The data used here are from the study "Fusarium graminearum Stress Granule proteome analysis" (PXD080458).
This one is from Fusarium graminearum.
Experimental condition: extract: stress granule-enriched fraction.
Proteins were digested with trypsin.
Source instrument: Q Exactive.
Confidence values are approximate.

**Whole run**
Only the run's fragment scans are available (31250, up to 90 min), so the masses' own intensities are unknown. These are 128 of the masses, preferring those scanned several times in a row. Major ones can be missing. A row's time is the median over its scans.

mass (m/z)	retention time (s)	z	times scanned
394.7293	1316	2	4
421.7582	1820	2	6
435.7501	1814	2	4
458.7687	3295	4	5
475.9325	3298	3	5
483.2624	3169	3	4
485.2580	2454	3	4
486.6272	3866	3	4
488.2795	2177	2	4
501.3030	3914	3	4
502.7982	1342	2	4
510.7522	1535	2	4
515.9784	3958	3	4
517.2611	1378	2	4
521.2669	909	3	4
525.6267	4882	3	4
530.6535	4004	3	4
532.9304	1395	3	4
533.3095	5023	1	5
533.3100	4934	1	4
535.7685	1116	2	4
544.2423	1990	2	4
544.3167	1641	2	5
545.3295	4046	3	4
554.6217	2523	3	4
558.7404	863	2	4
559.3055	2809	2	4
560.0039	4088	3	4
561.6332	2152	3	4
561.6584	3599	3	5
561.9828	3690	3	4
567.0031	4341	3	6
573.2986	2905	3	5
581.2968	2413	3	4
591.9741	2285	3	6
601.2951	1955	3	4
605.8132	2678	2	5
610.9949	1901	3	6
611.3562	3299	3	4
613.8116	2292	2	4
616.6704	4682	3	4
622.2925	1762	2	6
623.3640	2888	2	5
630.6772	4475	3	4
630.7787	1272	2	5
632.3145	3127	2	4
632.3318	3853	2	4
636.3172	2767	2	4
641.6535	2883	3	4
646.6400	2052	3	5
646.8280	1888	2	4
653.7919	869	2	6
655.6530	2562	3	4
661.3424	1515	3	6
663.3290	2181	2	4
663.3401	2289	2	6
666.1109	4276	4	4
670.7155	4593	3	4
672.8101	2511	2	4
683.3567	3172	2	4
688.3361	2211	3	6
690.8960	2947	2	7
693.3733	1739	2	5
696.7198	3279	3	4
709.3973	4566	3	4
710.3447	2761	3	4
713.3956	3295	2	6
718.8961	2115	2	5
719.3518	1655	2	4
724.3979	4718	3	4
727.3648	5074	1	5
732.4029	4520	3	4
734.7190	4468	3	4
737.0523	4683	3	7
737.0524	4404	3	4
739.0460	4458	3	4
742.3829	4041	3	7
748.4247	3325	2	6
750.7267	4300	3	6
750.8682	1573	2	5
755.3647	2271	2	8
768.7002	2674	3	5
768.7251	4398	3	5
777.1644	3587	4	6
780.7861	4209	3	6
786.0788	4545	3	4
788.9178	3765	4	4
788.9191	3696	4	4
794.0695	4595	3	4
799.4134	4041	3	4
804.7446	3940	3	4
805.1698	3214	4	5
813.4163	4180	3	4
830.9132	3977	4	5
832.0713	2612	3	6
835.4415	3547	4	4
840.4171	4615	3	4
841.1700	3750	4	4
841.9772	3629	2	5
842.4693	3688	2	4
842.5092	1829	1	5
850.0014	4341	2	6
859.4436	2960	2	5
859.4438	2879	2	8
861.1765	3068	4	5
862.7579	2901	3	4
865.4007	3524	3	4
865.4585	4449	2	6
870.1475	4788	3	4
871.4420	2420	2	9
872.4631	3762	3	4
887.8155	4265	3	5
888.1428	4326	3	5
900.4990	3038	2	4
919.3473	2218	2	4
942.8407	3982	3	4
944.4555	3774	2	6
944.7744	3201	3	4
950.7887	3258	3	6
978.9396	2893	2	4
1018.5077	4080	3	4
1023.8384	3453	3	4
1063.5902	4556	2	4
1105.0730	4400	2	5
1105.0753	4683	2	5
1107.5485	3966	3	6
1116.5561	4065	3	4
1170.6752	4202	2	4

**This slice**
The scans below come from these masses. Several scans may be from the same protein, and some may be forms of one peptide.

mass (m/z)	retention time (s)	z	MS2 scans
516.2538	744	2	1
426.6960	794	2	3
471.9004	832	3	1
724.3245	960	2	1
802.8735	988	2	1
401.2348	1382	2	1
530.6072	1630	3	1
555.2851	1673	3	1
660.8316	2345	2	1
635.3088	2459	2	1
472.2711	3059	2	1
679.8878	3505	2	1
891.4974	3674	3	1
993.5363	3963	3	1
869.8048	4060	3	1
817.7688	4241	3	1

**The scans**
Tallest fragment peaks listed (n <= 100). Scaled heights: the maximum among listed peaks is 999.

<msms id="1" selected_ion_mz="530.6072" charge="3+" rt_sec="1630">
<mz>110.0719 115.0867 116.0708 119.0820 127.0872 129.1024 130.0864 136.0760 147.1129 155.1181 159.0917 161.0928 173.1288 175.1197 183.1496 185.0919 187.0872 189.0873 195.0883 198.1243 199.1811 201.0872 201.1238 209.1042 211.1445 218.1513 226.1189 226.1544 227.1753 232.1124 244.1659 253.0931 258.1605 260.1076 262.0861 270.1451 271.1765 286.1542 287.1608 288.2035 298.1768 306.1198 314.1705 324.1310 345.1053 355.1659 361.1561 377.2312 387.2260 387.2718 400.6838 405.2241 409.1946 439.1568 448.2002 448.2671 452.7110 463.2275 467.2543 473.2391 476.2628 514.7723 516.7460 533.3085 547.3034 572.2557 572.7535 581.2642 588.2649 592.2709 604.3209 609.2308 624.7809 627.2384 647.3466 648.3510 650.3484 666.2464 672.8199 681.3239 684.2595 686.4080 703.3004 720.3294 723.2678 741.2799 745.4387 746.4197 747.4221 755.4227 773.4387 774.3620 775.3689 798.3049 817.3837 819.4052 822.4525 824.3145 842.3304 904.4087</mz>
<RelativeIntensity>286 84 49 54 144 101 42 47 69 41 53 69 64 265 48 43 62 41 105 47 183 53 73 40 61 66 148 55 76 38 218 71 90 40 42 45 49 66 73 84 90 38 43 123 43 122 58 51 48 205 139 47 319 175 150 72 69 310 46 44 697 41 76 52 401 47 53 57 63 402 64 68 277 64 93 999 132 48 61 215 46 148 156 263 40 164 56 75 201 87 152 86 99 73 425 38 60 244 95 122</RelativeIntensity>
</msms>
Annotated peaks: b5 (476.2628); y8 (817.3837); y6 (592.2709); y8 2+ (409.1946); y5 (463.2275); Imm-H (110.0719); y1 (175.1197); y7 (720.3294); y7-NH3 (703.3004); b8 (773.4387); y8-NH3 2+ (400.6838); y9 (904.4087); b2 (195.0883); internal PLS (298.1768); b8-H2O (755.4227); b6 2+ (287.1608); a5 (448.2671); y9 2+ (452.7110); a8 (745.4387); a4 (377.2312); b4 (405.2241)
Best match: HGPLAPLSPQEGSGSR (prob. 99%)
Protein: Uncharacterized protein (FUG_LOCUS477573, A0A2H3HGV1, Gibberella zeae)
Probably co-isolated: DAHDSTGGTVTC(+57.02)VIR [z=3] - y2 (288.2035); b3 (324.1310); y3 (387.2718); b4 (439.1568); y4 (547.3034); b6 (627.2384); y5 (648.3510); b7 (684.2595); b8 (741.2799); y6 (747.4221); b9 (842.3304)

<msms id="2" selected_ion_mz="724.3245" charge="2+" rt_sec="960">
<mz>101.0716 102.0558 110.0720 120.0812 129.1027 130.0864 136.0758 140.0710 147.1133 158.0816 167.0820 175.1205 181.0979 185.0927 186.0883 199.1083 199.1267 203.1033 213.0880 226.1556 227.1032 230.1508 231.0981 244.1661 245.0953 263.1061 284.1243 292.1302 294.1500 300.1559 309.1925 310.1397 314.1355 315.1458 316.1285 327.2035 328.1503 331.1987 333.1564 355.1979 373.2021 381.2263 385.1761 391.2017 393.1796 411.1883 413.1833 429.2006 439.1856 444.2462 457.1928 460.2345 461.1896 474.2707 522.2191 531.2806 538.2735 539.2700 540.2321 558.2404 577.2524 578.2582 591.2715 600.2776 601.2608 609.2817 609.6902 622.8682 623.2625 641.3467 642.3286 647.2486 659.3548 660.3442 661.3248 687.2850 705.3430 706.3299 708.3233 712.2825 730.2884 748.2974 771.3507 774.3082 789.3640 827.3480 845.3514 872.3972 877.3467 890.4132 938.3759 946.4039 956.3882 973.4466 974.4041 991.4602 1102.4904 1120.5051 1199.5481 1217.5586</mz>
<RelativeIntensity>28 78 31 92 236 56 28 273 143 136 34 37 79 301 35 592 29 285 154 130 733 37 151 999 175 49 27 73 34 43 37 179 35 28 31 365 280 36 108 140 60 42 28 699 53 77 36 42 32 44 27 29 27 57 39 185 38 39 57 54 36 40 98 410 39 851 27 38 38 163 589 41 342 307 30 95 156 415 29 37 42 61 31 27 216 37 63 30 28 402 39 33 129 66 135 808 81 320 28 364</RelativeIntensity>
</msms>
Annotated peaks: y2 (244.1661); y11 2+ (609.2817); y9 (991.4602); internal PE (227.1032); internal TP (199.1083); y11-H2O 2+ (600.2776); y8 (890.4132); y11 (1217.5586); y10 (1120.5051); a2 (203.1033); b3 (328.1503); y1-H2O (129.1027); y7 (789.3640); y5 (531.2806); b3-H2O (310.1397); b2-H2O (213.0880); b2 (231.0981); y1 (147.1133); y3-H2O (355.1979); y2-H2O (226.1556); internal PETTEE (687.2850); y10-H2O (1102.4904); internal TP-H2O (181.0979); a1 (102.0558); y9-H2O (973.4466); b5-H2O (540.2321); y1-NH3 (130.0864); b5 (558.2404); y4 (444.2462); a3 (300.1559); a4 (429.2006); b4-H2O (439.1856); y7-H2O (771.3507); y8-H2O (872.3972); y11-H2O (1199.5481); b4 (457.1928); internal ETTE (461.1896)
Best match: ETPETTEESAEPK (prob. 99%)
Protein: Uncharacterized protein (FUG_LOCUS477573, A0A2H3HGV1, Gibberella zeae)

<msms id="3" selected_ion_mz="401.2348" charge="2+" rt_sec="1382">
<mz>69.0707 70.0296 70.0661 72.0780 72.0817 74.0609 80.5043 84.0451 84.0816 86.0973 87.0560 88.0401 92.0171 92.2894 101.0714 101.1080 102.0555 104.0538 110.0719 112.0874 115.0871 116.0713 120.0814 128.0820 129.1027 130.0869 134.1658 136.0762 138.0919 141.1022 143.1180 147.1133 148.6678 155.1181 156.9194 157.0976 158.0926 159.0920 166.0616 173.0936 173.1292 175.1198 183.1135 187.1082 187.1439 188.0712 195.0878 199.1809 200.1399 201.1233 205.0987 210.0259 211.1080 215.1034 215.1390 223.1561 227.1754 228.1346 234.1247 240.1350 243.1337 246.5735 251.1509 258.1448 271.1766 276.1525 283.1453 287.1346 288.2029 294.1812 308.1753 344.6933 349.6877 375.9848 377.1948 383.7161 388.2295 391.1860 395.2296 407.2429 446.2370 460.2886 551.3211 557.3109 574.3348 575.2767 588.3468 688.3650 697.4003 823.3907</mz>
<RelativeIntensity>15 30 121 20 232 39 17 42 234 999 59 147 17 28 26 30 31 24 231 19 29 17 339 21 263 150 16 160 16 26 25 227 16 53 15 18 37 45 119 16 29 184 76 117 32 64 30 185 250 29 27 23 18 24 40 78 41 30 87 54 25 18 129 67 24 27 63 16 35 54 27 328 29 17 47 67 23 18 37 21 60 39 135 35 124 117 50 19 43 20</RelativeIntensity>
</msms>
Annotated peaks: Imm-L/I (86.0973); Imm-F (120.0814); y6 2+ (344.6933); y1-H2O (129.1027); Imm-K-NH3 (84.0816); Imm-V (72.0817); Imm-H (110.0719); y1 (147.1133); y1-NH3 (130.0869); y5 (551.3211); b2 (251.1509); a2 (223.1561); internal VT-H2O (183.1135); internal GVT (258.1448); internal GVT-H2O (240.1350); y2 (294.1812); Imm-T (74.0609); y3 (395.2296); internal HG (195.0878); Imm-K (101.1080); internal VT (201.1233); internal VT-CO (173.1292); b3 (308.1753); b4 (407.2429); internal GV (157.0976)
Best match: LHGVTFK (prob. 99%)
Protein: Uncharacterized protein (MDCFG202_LOCUS242693, A0A8H3QAZ4, Gibberella zeae)

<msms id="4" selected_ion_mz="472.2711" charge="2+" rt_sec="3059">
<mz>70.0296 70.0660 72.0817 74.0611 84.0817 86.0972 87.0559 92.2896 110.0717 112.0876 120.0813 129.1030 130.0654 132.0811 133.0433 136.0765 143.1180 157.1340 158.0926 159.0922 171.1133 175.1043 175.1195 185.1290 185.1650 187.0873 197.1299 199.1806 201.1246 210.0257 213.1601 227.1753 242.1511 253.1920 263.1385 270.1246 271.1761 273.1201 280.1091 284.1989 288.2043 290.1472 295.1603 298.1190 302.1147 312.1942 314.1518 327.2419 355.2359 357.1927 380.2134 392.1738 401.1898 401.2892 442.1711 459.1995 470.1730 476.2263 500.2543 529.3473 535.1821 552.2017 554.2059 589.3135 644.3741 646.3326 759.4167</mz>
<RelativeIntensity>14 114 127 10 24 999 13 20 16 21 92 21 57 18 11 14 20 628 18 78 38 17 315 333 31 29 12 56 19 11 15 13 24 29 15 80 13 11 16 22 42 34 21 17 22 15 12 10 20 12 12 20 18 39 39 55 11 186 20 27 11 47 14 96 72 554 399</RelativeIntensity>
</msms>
Annotated peaks: Imm-L/I (86.0972); a2 (157.1340); y5 (646.3326); y6 (759.4167); b2 (185.1290); y1 (175.1195); y3 (476.2263); y4 (589.3135); Imm-W (159.0922); internal LL-CO (199.1806); y3-NH3 (459.1995); internal LG (171.1133); y2 (290.1472); internal LLG (284.1989); internal WD (302.1147); y4 2+ (295.1603); Imm-R-NH3 (112.0876); internal LG-CO (143.1180); b4 (355.2359); y1-NH3 (158.0926); internal LL (227.1753); internal GIW (357.1927); y6 2+ (380.2134); y2-NH3 (273.1201); a4 (327.2419)
Best match: ALLGIWDR (prob. 99%)
Protein: Urease accessory protein (FUG_LOCUS89401, A0A2H3HSX0, Gibberella zeae)

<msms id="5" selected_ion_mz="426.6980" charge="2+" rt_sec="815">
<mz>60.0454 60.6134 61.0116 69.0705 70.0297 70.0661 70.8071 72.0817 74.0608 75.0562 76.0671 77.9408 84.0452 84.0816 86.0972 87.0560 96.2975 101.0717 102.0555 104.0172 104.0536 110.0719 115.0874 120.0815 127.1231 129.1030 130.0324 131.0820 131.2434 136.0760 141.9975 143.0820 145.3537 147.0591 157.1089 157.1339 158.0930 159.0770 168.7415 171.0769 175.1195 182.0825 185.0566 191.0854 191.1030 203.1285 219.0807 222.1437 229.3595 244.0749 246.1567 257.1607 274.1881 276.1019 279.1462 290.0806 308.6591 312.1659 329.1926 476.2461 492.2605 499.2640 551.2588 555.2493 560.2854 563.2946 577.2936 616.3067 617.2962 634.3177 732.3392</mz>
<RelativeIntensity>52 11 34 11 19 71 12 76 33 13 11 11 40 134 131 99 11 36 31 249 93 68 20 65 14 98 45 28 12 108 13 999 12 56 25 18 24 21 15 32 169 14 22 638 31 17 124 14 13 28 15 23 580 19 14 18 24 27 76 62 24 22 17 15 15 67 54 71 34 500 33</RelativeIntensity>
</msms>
Annotated peaks: a2 (191.0854); y2 (274.1881); y6 (634.3177); y1 (175.1195); b2 (219.0807); Imm-M (104.0536); Imm-V (72.0817); y6-H2O (616.3067); y4 (476.2461); y5 (577.2936); a1 (60.0454); y6-NH3 (617.2962); Imm-T (74.0608); internal GT-CO (131.0820); y1-H2O (157.1089); y6-H2O 2+ (308.6591); y1-NH3 (158.0930); y2-NH3 (257.1607); internal GT (159.0770); b3 (276.1019)
Best match: SMGTSDVR (prob. 99%)
Protein: Uncharacterized protein (MDCFG202_LOCUS242693, A0A8H3QAZ4, Gibberella zeae)

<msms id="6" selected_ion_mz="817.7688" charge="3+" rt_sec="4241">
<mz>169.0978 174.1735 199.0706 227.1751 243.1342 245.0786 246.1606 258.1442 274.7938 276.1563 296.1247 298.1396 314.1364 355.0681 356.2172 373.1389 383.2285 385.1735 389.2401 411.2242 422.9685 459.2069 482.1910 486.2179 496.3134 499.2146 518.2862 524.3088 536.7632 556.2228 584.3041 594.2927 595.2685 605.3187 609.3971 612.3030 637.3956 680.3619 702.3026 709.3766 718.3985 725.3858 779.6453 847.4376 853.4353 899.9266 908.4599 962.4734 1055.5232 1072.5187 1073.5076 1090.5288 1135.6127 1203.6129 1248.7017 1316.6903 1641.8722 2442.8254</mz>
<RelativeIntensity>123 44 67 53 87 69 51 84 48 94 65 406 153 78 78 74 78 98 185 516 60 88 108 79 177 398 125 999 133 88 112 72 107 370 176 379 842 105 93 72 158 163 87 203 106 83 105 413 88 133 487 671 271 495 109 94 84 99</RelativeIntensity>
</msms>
Annotated peaks: b5 (524.3088); b6 (637.3956); y9 (1090.5288); b4 (411.2242); y10 (1203.6129); y9-NH3 (1073.5076); y8 (962.4734); b3 (298.1396); internal PTDAN (499.2146); internal PTDANL (612.3030); y5 (605.3187); b11 (1135.6127); y7 (847.4376); y3 (389.2401); a5 (496.3134); a6 (609.3971); y6 (718.3985); internal PTD (314.1364); y9-H2O 2+ (536.7632); y9-H2O (1072.5187); y4 (518.2862); b2 (169.0978); b12 (1248.7017); internal PTDA (385.1735); y11 (1316.6903); y2 (276.1563); internal EISE (459.2069); internal EI (243.1342); y2-H2O (258.1442); internal IQDE (486.2179); internal EIL (356.2172); a4 (383.2285); internal QDE (373.1389); internal DE (245.0786); internal PTD-H2O (296.1247); internal IL (227.1751)
Best match: PAEILIPTDANLIQDEISELEK (prob. 99%)
Protein: Urease accessory protein (FUG_LOCUS89401, A0A2H3HSX0, Gibberella zeae)

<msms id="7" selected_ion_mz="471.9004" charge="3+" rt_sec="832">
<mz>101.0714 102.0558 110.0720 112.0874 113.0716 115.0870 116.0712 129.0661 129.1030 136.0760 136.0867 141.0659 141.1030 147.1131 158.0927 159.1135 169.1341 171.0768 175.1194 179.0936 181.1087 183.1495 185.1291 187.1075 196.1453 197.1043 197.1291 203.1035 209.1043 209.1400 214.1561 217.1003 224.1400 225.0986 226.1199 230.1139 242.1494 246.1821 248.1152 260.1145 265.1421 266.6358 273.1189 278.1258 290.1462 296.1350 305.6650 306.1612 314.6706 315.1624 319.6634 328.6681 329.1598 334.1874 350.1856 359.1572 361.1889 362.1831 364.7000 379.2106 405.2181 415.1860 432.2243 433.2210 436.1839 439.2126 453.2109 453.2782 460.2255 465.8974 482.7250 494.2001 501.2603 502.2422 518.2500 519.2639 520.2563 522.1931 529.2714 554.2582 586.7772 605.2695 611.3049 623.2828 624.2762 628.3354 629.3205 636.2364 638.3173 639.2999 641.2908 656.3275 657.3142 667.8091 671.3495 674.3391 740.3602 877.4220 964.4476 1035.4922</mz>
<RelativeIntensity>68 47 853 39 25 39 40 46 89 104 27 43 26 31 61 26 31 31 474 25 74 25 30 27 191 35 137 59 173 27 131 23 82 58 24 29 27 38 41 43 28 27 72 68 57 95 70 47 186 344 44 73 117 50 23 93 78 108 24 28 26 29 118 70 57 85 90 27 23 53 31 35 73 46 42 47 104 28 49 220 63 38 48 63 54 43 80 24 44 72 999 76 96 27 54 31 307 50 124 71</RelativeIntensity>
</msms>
Annotated peaks: y5 (641.2908); Imm-H (110.0720); y1 (175.1194); y6 (740.3602); y4 (554.2582); internal HA (209.1043); a2 (214.1561); y8 (964.4476); b6-NH3 2+ (329.1598); b3-NH3 (362.1831); Imm-Y (136.0760); b5-NH3 (520.2563); b6-NH3 (657.3142); internal HAS (296.1350); y3 (453.2109); y7 2+ (439.2126); b2-H2O (224.1400); b6-H2O (656.3275); internal HA-CO (181.1087); b6-H2O 2+ (328.6681); y2-NH3 (273.1189); y9 (1035.4922); b4-NH3 (433.2210); internal HAS-H2O (278.1258); a1 (101.0714); y10 2+ (586.7772); y5-H2O (623.2828); y1-NH3 (158.0927); internal SH (225.0986); y2 (290.1462); y3-NH3 (436.1839); precursor-H2O 3+ (465.8974); y7 (877.4220); b5-H2O (519.2639); y9 2+ (518.2500); Imm-R-NH3 (112.0874); internal SH-CO (197.1043); b6 (674.3391); y8 2+ (482.7250); b3 (379.2106); b2 (242.1494); internal VS (187.1075); internal VS-CO (159.1135)
Best match: QLHASHVSTYDR (prob. 99%)
Protein: DUF1989 domain-containing protein (FUG_LOCUS542057, A0A4E9EKW3, Gibberella zeae)

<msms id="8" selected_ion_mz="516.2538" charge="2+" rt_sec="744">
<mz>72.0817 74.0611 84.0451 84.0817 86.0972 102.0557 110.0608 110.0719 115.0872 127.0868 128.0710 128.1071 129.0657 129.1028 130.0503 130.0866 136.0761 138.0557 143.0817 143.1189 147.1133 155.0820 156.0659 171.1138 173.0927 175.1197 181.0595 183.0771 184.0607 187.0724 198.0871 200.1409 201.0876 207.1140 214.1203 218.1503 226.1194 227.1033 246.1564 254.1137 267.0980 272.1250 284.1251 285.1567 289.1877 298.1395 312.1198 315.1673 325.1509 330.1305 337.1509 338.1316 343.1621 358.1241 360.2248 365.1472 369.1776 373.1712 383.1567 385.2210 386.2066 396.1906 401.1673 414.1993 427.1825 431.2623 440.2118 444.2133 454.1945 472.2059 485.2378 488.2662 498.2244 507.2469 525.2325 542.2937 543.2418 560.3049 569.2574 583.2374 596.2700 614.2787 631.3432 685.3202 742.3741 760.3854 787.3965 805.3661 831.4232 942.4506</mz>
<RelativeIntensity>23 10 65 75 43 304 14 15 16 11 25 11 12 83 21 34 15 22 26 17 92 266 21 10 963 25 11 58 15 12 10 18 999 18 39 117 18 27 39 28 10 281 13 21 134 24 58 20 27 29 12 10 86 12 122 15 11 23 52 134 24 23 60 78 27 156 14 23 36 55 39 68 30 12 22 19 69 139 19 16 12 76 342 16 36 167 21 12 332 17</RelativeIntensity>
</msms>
Annotated peaks: b2 (201.0876); a2 (173.0927); y7 (631.3432); y9 (831.4232); Imm-E (102.0557); b3 (272.1250); y8 (760.3854); y5 (431.2623); y6 (560.3049); y3 (289.1877); y4 (360.2248); y2 (218.1503); y1 (147.1133); internal AEAA (343.1621); y1-H2O (129.1028); Imm-K-NH3 (84.0817); Imm-E-H2O (84.0451); b4 (401.1673); internal EAE-H2O (312.1198); b2-H2O (183.0771); b5 (472.2059); b4-H2O (383.1567); internal AAA (214.1203); y8-H2O (742.3741); b5-H2O (454.1945); y1-NH3 (130.0866); internal EAE (330.1305); b3-H2O (254.1137); internal AA (143.0817); a5 (444.2133); a4 (373.1712); internal AAAA (285.1567); y6-H2O (542.2937); y2-H2O (200.1409); y10-H2O (942.4506); internal AA-CO (115.0872); b6-H2O (583.2374); precursor-H2O 2+ (507.2469)
Best match: AEAEAEAAAAK (prob. 99%)
Protein: Uncharacterized protein (FUG_LOCUS477573, A0A2H3HGV1, Gibberella zeae)

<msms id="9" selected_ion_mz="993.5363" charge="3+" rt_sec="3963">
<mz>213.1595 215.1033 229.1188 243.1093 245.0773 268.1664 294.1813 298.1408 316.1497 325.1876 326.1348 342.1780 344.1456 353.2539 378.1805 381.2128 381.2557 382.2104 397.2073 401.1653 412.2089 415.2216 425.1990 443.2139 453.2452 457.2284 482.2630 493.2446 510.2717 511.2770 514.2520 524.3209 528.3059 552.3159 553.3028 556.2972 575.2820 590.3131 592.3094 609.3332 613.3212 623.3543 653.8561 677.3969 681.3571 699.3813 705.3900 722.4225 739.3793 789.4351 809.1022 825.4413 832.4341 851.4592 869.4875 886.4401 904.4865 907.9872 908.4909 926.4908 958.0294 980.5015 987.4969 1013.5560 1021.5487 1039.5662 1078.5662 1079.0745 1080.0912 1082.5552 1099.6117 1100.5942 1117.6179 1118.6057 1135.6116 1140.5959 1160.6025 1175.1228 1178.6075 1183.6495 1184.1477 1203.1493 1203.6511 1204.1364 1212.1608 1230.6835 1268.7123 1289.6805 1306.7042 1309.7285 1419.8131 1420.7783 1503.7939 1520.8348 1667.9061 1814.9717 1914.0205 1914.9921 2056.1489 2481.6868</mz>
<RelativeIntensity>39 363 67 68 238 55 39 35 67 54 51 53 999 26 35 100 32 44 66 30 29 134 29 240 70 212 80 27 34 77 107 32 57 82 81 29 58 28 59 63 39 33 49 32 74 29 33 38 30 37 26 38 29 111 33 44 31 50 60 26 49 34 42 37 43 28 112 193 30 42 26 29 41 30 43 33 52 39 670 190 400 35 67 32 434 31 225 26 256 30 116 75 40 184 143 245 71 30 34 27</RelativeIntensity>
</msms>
Annotated peaks: b3 (344.1456); y11 (1178.6075); y22 2+ (1212.1608); y21 2+ isotope (1184.1477); b2 (215.1033); y12 (1306.7042); y16 (1814.9717); b4 (443.2139); internal DE (245.0773); y23 2+ (1268.7123); internal DEVL (457.2284); y19 2+ isotope (1079.0745); y21 2+ (1183.6495); y14 (1520.8348); y15 (1667.9061); a4 (415.2216); y19 2+ (1078.5662); y8 (851.4592); y3 (381.2128); internal PINQV (552.3159); y5 (553.3028); y4 (482.2630); y6 (681.3571); y17 (1914.0205); internal PINQ (453.2452); internal NQ (243.1093); y22-NH3 2+ (1203.6511); a3 (316.1497); internal EV (229.1188); y16 2+ isotope (908.4909); a5 (528.3059); internal LGP (268.1664); internal PIN (325.1876); internal NQV (342.1780); y11-H2O (1160.6025); b3-H2O (326.1348); y16 2+ (907.9872); y12 2+ (653.8561); internal GPIN (382.2104); y18 2+ (1021.5487); y14-NH3 (1503.7939); b6 (613.3212); y21-NH3 2+ (1175.1228); internal VL (213.1595); y2 (294.1813); y15-H2O 2+ (825.4413); y22-H2O 2+ (1203.1493); y9 (980.5015); y24-NH3 2+ (1309.7285); b5 (556.2972); b4-H2O (425.1990); internal PINQVF (699.3813); y12-NH3 (1289.6805)
Best match: VDEVLGPINQVFFTIKPTEGIQATSFK (prob. 99%)
Protein: H/ACA ribonucleoprotein complex subunit (FUG_LOCUS356372, A0A2H3G8V7, Gibberella zeae)

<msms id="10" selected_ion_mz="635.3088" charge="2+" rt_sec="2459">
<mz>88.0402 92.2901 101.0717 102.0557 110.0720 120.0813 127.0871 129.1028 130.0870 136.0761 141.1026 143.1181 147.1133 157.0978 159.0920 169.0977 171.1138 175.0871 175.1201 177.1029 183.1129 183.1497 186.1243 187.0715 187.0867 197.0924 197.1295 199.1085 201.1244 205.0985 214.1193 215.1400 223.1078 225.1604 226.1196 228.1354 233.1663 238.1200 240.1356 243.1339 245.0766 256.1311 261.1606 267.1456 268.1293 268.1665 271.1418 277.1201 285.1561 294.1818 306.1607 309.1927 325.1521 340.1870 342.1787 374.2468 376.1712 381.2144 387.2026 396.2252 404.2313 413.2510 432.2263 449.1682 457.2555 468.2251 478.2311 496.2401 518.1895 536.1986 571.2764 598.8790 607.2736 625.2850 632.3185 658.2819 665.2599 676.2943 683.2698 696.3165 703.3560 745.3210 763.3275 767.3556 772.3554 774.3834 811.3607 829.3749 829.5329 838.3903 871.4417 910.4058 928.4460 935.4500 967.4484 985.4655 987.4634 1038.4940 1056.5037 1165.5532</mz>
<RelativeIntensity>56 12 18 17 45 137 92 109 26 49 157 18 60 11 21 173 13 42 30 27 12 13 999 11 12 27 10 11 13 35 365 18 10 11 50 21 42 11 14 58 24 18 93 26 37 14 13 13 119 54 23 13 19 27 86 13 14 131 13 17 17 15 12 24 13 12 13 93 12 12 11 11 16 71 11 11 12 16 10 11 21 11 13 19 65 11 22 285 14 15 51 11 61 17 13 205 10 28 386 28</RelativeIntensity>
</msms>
Annotated peaks: a2 (186.1243); y10 (1056.5037); b2 (214.1193); y7 (829.3749); y9 (985.4655); Imm-F (120.0813); y3 (381.2144); b3 (285.1561); y1-H2O (129.1028); y4 (496.2401); b4 (342.1787); y5 (625.2850); y6 (772.3554); y8 (928.4460); y1 (147.1133); Imm-D (88.0402); y2 (294.1818); b3-NH3 (268.1293); internal GF (205.0985); y10-H2O (1038.4940); internal GF-CO (177.1029); b2-NH3 (197.0924); y1-NH3 (130.0870); b3-H2O (267.1456); internal GFED (449.1682); internal ED (245.0766); y7-H2O (811.3607); internal VAG (228.1354); b4-NH3 (325.1521); internal VA-CO (143.1181); Imm-E (102.0557); y5-H2O (607.2736); internal VA (171.1138); y4-H2O (478.2311); internal FE (277.1201); y9-H2O (967.4484); b8 (774.3834); internal GV (157.0978)
Best match: NVAGVGFEDSFK (prob. 99%)
Protein: Chromosome 3, complete genome (FGRAMPH1_01T17103, A0A1C3YJJ0, Gibberella zeae)

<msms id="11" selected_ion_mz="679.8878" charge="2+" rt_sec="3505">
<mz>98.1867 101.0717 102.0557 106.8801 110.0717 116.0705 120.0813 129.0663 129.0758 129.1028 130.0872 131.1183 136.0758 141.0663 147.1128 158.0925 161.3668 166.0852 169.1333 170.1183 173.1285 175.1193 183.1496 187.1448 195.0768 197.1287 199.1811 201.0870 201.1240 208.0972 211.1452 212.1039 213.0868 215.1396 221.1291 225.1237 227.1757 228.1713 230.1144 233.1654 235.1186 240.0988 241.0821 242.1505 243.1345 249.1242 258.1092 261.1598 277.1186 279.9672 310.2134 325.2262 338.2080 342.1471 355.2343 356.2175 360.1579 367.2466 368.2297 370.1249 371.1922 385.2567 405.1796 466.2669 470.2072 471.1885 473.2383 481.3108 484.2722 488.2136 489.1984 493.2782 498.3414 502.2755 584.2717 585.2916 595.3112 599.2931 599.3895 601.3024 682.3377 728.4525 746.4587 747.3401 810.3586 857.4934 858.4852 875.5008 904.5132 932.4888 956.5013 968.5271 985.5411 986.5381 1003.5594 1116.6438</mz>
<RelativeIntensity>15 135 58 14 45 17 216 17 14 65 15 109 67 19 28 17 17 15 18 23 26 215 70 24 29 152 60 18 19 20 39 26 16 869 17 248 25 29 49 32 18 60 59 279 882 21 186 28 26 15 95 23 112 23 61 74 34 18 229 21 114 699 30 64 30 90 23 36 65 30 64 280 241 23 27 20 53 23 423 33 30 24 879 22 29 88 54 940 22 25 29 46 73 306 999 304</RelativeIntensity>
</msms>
Annotated peaks: y8 (1003.5594); y7 (875.5008); b2 (243.1345); y6 (746.4587); a2 (215.1396); y3 (385.2567); y5 (599.3895); y8-NH3 (986.5381); y9 (1116.6438); y8-H2O 2+ (493.2782); internal IQ (242.1505); b2-H2O (225.1237); y4 (498.3414); y3-NH3 (368.2297); Imm-F (120.0813); y1 (175.1193); internal QE (258.1092); Imm-Q (101.0717); internal IQE (371.1922); b3-H2O (338.2080); y7-H2O (857.4934); b3 (356.2175); y8-H2O (985.5411); internal LP-CO (183.1496); b4-H2O (466.2669); internal LIQ (355.2343); internal QE-H2O (240.0988); internal LI-CO (199.1811); a1 (102.0557); b5-H2O (595.3112); internal QE-CO (230.1144); internal LP (211.1452); y4-NH3 (481.3108); internal QEF (405.1796); internal EF (277.1186); internal LI (227.1757); y6-H2O (728.4525); internal FT (249.1242); y3-H2O (367.2466); internal FT-CO (221.1291); y1-NH3 (158.0925)
Best match: ELIQEFTLPIR (prob. 99%)
Protein: DUF1989 domain-containing protein (FUG_LOCUS542057, A0A4E9EKW3, Gibberella zeae)

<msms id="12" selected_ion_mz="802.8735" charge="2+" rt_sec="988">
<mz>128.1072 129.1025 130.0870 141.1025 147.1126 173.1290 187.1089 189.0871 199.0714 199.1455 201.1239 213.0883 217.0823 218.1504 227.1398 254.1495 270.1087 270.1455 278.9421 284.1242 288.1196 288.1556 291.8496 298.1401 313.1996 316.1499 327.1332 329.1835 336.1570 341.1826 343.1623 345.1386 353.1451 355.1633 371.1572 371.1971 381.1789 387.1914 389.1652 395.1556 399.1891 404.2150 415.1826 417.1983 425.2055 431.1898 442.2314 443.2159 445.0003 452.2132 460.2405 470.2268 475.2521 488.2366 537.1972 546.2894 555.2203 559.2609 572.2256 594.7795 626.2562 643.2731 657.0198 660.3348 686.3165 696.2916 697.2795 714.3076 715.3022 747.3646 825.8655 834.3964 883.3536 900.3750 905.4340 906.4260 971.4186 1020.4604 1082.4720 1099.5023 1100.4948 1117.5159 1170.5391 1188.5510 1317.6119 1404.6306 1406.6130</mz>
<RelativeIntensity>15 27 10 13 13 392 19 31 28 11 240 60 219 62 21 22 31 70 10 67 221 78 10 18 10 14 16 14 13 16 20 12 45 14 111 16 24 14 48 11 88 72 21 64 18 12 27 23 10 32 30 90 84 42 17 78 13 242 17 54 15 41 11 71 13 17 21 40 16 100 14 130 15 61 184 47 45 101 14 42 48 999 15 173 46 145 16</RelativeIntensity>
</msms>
Annotated peaks: y12 (1117.5159); a2 (173.1290); y12 2+ (559.2609); b2 (201.1239); internal SEA (288.1196); internal SE (217.0823); y10 (905.4340); y13 (1188.5510); y15 (1404.6306); y9 (834.3964); internal PDAS (371.1572); y11 (1020.4604); y8 (747.3646); b5-H2O (470.2268); b4-H2O (399.1891); y5 (475.2521); y6 (546.2894); b3 (288.1556); y4 (404.2150); y7 (660.3348); b3-H2O (270.1455); internal APD (284.1242); b4 (417.1983); y2 (218.1504); internal PD (213.0883); y13 2+ (594.7795); y12-NH3 (1100.4948); y12-H2O (1099.5023); b5 (488.2366); internal SE-CO (189.0871); internal SEA-H2O (270.1087); a5 (460.2405); internal SE-H2O (199.0714); y1-H2O (129.1025); internal VS (187.1089); internal EAP (298.1401); y13-H2O (1170.5391); y4-NH3 (387.1914); internal VSE (316.1499); y3-H2O (329.1835); internal APDA (355.1633); y1 (147.1126); y1-NH3 (130.0870)
Best match: TVSEAPDASSNAAGEAK (prob. 99%)
Protein: Uncharacterized protein (FUG_LOCUS477573, A0A2H3HGV1, Gibberella zeae)

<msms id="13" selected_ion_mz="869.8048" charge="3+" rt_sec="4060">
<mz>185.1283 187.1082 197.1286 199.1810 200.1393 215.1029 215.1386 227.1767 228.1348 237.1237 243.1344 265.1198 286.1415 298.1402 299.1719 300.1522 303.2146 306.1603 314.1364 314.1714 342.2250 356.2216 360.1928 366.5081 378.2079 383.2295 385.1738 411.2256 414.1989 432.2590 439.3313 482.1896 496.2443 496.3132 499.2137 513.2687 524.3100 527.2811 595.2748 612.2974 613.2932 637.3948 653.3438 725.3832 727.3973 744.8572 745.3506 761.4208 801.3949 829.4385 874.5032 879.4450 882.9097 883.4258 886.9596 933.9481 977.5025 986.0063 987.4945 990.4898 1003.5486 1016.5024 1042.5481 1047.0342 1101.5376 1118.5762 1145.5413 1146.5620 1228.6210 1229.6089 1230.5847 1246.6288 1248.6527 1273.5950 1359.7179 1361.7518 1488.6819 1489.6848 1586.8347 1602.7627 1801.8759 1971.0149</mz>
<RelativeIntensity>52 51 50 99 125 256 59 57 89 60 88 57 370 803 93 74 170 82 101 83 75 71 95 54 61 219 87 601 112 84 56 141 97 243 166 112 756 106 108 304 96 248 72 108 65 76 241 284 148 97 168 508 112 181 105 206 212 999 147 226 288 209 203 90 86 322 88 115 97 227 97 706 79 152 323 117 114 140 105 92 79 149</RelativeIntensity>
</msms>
Compared with scan 6, the neutral mass is about 156.11 Da heavier. The peaks in common include that scan's b3, b4, b5 and b6. Moved by the same mass: that scan's y2 to 432.2590 (y3 here), y5 to 761.4208 (y6 here), y6 to 874.5032 (y7 here), y7 to 1003.5486 (y8 here), y8 to 1118.5762 (y9 here).
Annotated peaks: y17 2+ (986.0063); b3 (298.1402); b5 (524.3100); y10 (1246.6288); b4 (411.2256); y11 (1359.7179); y9 (1118.5762); internal PTDANL (612.2974); y8 (1003.5486); y6 (761.4208); b6 (637.3948); a5 (496.3132); y10-NH3 (1229.6089); a4 (383.2295); y17-NH3 2+ (977.5025); y18 2+ (1042.5481); y2 (303.2146); y7 (874.5032); internal PTDAN (499.2137); y17 (1971.0149); internal NL-CO (200.1393); internal DANL (414.1989); y13 (1586.8347); y15 2+ (886.9596); internal PTD (314.1364); internal IL-CO (199.1810); y14 2+ (829.4385); y10-H2O (1228.6210); internal ANL (299.1719); internal NL (228.1348); internal EI (243.1344); internal PTDA (385.1738); y9-NH3 (1101.5376); y3 (432.2590); internal AEI (314.1714); internal EIL (356.2216); internal EI-CO (215.1386); internal IL (227.1767)
Best match: PAEILIPTDANLIQDEISELEKR (prob. 99%)
Protein: Urease accessory protein (FUG_LOCUS89401, A0A2H3HSX0, Gibberella zeae)

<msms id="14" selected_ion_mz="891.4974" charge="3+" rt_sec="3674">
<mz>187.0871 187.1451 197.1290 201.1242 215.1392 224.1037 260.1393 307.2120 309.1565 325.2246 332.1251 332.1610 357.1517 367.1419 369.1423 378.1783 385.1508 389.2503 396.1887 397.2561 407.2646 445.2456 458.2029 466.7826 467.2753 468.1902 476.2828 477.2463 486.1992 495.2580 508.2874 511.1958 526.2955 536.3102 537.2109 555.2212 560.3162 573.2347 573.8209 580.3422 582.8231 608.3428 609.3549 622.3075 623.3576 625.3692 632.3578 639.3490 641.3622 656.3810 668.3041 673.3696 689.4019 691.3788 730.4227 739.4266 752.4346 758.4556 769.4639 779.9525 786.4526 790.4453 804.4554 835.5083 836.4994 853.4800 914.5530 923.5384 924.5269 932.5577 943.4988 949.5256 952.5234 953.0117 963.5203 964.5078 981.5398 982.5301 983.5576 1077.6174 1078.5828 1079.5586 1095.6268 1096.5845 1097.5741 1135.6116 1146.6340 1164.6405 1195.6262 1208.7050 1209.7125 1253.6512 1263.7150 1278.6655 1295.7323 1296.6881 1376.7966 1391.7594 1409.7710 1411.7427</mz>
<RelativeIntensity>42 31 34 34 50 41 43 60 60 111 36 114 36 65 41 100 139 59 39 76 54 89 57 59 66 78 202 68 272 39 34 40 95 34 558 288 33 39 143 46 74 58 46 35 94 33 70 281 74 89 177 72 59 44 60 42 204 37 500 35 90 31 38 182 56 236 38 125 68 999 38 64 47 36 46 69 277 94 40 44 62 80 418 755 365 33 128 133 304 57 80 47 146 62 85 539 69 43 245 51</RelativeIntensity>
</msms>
Annotated peaks: y9 (1096.5845); y11 (1296.6881); b7 (769.4639); y10 (1195.6262); y5 (639.3490); y8 (981.5398); y12 (1409.7710); y7 (853.4800); y6 (752.4346); y4 (476.2828); b13 (1263.7150); b12-H2O 2+ (573.8209); b12 (1164.6405); b12-H2O (1146.6340); b9 (923.5384); internal PAY (332.1610); b3 (325.2246); b13-H2O 2+ (623.3576); b6 (656.3810); internal PAYL (445.2456); b12 2+ (582.8231); b13 2+ (632.3578); y8-NH3 (964.5078); b14 (1376.7966); y11-H2O (1278.6655); internal PGPG (309.1565); b3-H2O (307.2120); b15-H2O 2+ (730.4227); y3 (389.2503); internal LT (215.1392); y18 2+ (952.5234); y8-H2O (963.5203); b11 (1077.6174); y12-H2O (1391.7594); b15 2+ (739.4266); internal PGPGS (396.1887); internal PGPGSV (495.2580); y18-H2O 2+ (943.4988); b16-H2O 2+ (779.9525); internal PV (197.1290); internal TV (201.1242); internal LT-CO (187.1451)
Best match: KPVPAYLPGPGSVLTVDQTLYSTIR (prob. 99%)
Protein: DUF1989 domain-containing protein (FUG_LOCUS542057, A0A4E9EKW3, Gibberella zeae)

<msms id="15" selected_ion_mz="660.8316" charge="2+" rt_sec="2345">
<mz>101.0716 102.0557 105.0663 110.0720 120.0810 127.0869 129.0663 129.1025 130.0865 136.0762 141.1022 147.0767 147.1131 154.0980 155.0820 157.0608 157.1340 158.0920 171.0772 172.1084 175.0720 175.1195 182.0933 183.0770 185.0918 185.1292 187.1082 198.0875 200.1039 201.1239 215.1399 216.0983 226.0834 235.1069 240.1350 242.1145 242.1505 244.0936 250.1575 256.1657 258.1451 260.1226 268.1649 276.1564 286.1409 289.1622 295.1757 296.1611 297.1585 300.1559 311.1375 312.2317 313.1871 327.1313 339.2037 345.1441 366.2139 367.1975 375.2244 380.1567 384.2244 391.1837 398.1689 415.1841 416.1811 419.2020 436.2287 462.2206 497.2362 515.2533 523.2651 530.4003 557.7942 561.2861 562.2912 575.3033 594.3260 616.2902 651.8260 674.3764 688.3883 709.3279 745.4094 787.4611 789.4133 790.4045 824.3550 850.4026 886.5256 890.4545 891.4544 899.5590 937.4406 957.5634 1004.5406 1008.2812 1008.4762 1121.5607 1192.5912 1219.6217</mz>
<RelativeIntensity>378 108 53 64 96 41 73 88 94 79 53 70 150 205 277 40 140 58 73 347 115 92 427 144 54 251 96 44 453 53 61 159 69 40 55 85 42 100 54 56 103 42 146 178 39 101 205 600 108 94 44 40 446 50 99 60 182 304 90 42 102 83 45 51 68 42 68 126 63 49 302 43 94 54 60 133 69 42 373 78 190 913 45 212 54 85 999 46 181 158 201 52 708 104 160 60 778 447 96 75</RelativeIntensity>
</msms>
Annotated peaks: y8 (824.3550); y7 (709.3279); y10 (1008.4762); y9 (937.4406); b3-NH3 (296.1611); b2 (200.1039); y11 (1121.5607); b3 (313.1871); b2-H2O (182.0933); a1 (101.0716); precursor-H2O 2+ (651.8260); a2 (172.1084); b4-NH3 (367.1975); y5 (523.2651); internal AL (185.1292); b3-H2O (295.1757); b4-H2O (366.2139); b2-NH3 (183.0770); internal AL-CO (157.1340); Imm-E (102.0557); b4 (384.2244); y3 (289.1622); Imm-F (120.0810); y12 (1192.5912); internal ALD (300.1559); y1 (175.1195); b6-H2O (594.3260); y4 (436.2287); y1-NH3 (158.0920); internal ALA (256.1657); y11 2+ (561.2861); internal LDGE (415.1841); y4-NH3 (419.2020); internal SF (235.1069); internal LDG (286.1409)
Best match: QALALDGESFGGR (prob. 99%)
Protein: Uncharacterized protein (FUG_LOCUS477573, A0A2H3HGV1, Gibberella zeae)
Probably co-isolated: SSSTAVVLLADEK [z=2] - y1 (147.1131); b2 (175.0720); y2 (276.1564); y3 (391.1837); y4 (462.2206); y5 (575.3033); y6 (688.3883); b8 (745.4094); y7 (787.4611); y8 (886.5256); y9 (957.5634)

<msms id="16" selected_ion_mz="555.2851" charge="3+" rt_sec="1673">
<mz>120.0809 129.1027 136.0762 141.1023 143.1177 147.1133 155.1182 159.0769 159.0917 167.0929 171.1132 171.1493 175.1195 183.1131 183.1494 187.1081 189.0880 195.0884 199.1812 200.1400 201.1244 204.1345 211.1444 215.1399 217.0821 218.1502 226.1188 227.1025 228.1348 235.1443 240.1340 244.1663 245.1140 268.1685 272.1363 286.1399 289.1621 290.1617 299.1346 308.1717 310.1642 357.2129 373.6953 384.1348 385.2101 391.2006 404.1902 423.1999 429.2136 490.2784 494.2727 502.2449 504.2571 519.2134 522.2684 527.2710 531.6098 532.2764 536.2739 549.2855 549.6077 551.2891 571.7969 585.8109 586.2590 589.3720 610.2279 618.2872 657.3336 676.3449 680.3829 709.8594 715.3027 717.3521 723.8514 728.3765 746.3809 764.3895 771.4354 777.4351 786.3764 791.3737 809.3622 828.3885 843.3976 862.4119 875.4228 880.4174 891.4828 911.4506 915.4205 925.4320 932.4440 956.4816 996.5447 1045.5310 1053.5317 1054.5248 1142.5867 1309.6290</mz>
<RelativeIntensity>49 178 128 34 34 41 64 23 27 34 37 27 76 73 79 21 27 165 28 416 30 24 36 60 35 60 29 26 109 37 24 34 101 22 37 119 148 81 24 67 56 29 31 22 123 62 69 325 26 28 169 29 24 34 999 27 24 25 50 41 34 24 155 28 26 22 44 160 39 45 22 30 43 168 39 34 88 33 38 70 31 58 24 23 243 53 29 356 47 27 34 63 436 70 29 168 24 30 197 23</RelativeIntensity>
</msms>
Annotated peaks: b5 (522.2684); y8 (932.4440); y2-H2O (200.1400); b4 (423.1999); y10 (1142.5867); a5 (494.2727); y9 (1045.5310); b2 (195.0884); y10 2+ (571.7969); internal GLDV (385.2101); internal GLD (286.1399); y6 (746.3809); b3-H2O (290.1617); b3 (308.1717); y2 (218.1502); b6 2+ (310.1642); precursor-H2O 3+ (549.2855); b13 2+ (723.8514); a2 (167.0929); y6-H2O (728.3765); precursor-NH3 3+ (549.6077); y8-NH3 (915.4205); y6 2+ (373.6953); y2-NH3 (201.1244); y7 (875.4228); b11-H2O 2+ (585.8109); y7-H2O 2+ (429.2136); b5-H2O (504.2571); internal PLG (268.1685)
Best match: HGLDVPLGENREEKA (prob. 99%)
Protein: DUF1989 domain-containing protein (FUG_LOCUS542057, A0A4E9EKW3, Gibberella zeae)
Probably co-isolated: NIYVVDDNR [z=2] - y1 (175.1195); b2 (228.1348); y2 (289.1621); b3 (391.2006); y3 (404.1902); y4 (519.2134); y5 (618.2872); y6 (717.3521); y7 (880.4174)

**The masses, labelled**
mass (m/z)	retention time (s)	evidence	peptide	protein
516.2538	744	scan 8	AEAEAEAAAAK	Uncharacterized protein (A0A2H3HGV1)
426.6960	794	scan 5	SMGTSDVR	Uncharacterized protein (A0A8H3QAZ4)
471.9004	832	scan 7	QLHASHVSTYDR	DUF1989 domain-containing protein (A0A4E9EKW3)
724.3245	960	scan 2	ETPETTEESAEPK	Uncharacterized protein (A0A2H3HGV1)
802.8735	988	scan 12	TVSEAPDASSNAAGEAK	Uncharacterized protein (A0A2H3HGV1)
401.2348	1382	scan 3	LHGVTFK	Uncharacterized protein (A0A8H3QAZ4)
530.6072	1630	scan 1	HGPLAPLSPQEGSGSR	Uncharacterized protein (A0A2H3HGV1)
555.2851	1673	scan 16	HGLDVPLGENREEKA	DUF1989 domain-containing protein (A0A4E9EKW3)
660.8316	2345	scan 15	QALALDGESFGGR	Uncharacterized protein (A0A2H3HGV1)
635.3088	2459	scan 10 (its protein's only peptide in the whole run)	NVAGVGFEDSFK	Chromosome 3, complete genome (A0A1C3YJJ0) (rests on one peptide)
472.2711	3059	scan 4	ALLGIWDR	Urease accessory protein (A0A2H3HSX0)
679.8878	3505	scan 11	ELIQEFTLPIR	DUF1989 domain-containing protein (A0A4E9EKW3)
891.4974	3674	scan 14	KPVPAYLPGPGSVLTVDQTLYSTIR	DUF1989 domain-containing protein (A0A4E9EKW3)
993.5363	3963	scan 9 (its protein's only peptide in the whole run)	VDEVLGPINQVFFTIKPTEGIQATSFK	H/ACA ribonucleoprotein complex subunit (A0A2H3G8V7) (rests on one peptide)
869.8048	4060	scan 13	PAEILIPTDANLIQDEISELEKR	Urease accessory protein (A0A2H3HSX0)
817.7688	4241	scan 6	PAEILIPTDANLIQDEISELEK	Urease accessory protein (A0A2H3HSX0)

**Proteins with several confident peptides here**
- Scans 1, 2, 8, 12 and 15: 5 peptides of Uncharacterized protein (FUG_LOCUS477573, A0A2H3HGV1, Gibberella zeae). These scans cover residues 137-149, 219-234, 337-353, 412-422 and 432-444 of its 552 residues.
- Scans 3 and 5: 2 peptides of Uncharacterized protein (MDCFG202_LOCUS242693, A0A8H3QAZ4, Gibberella zeae). These scans cover residues 103-109 and 126-133 of its 194 residues.
- Scans 4, 6 and 13: 3 peptides of Urease accessory protein (FUG_LOCUS89401, A0A2H3HSX0, Gibberella zeae). These scans cover residues 2-24 and 142-149 of its 282 residues.
- Scans 7, 11, 14 and 16: 4 peptides of DUF1989 domain-containing protein (FUG_LOCUS542057, A0A4E9EKW3, Gibberella zeae). These scans cover residues 55-79, 84-94, 141-152 and 327-341 of its 341 residues.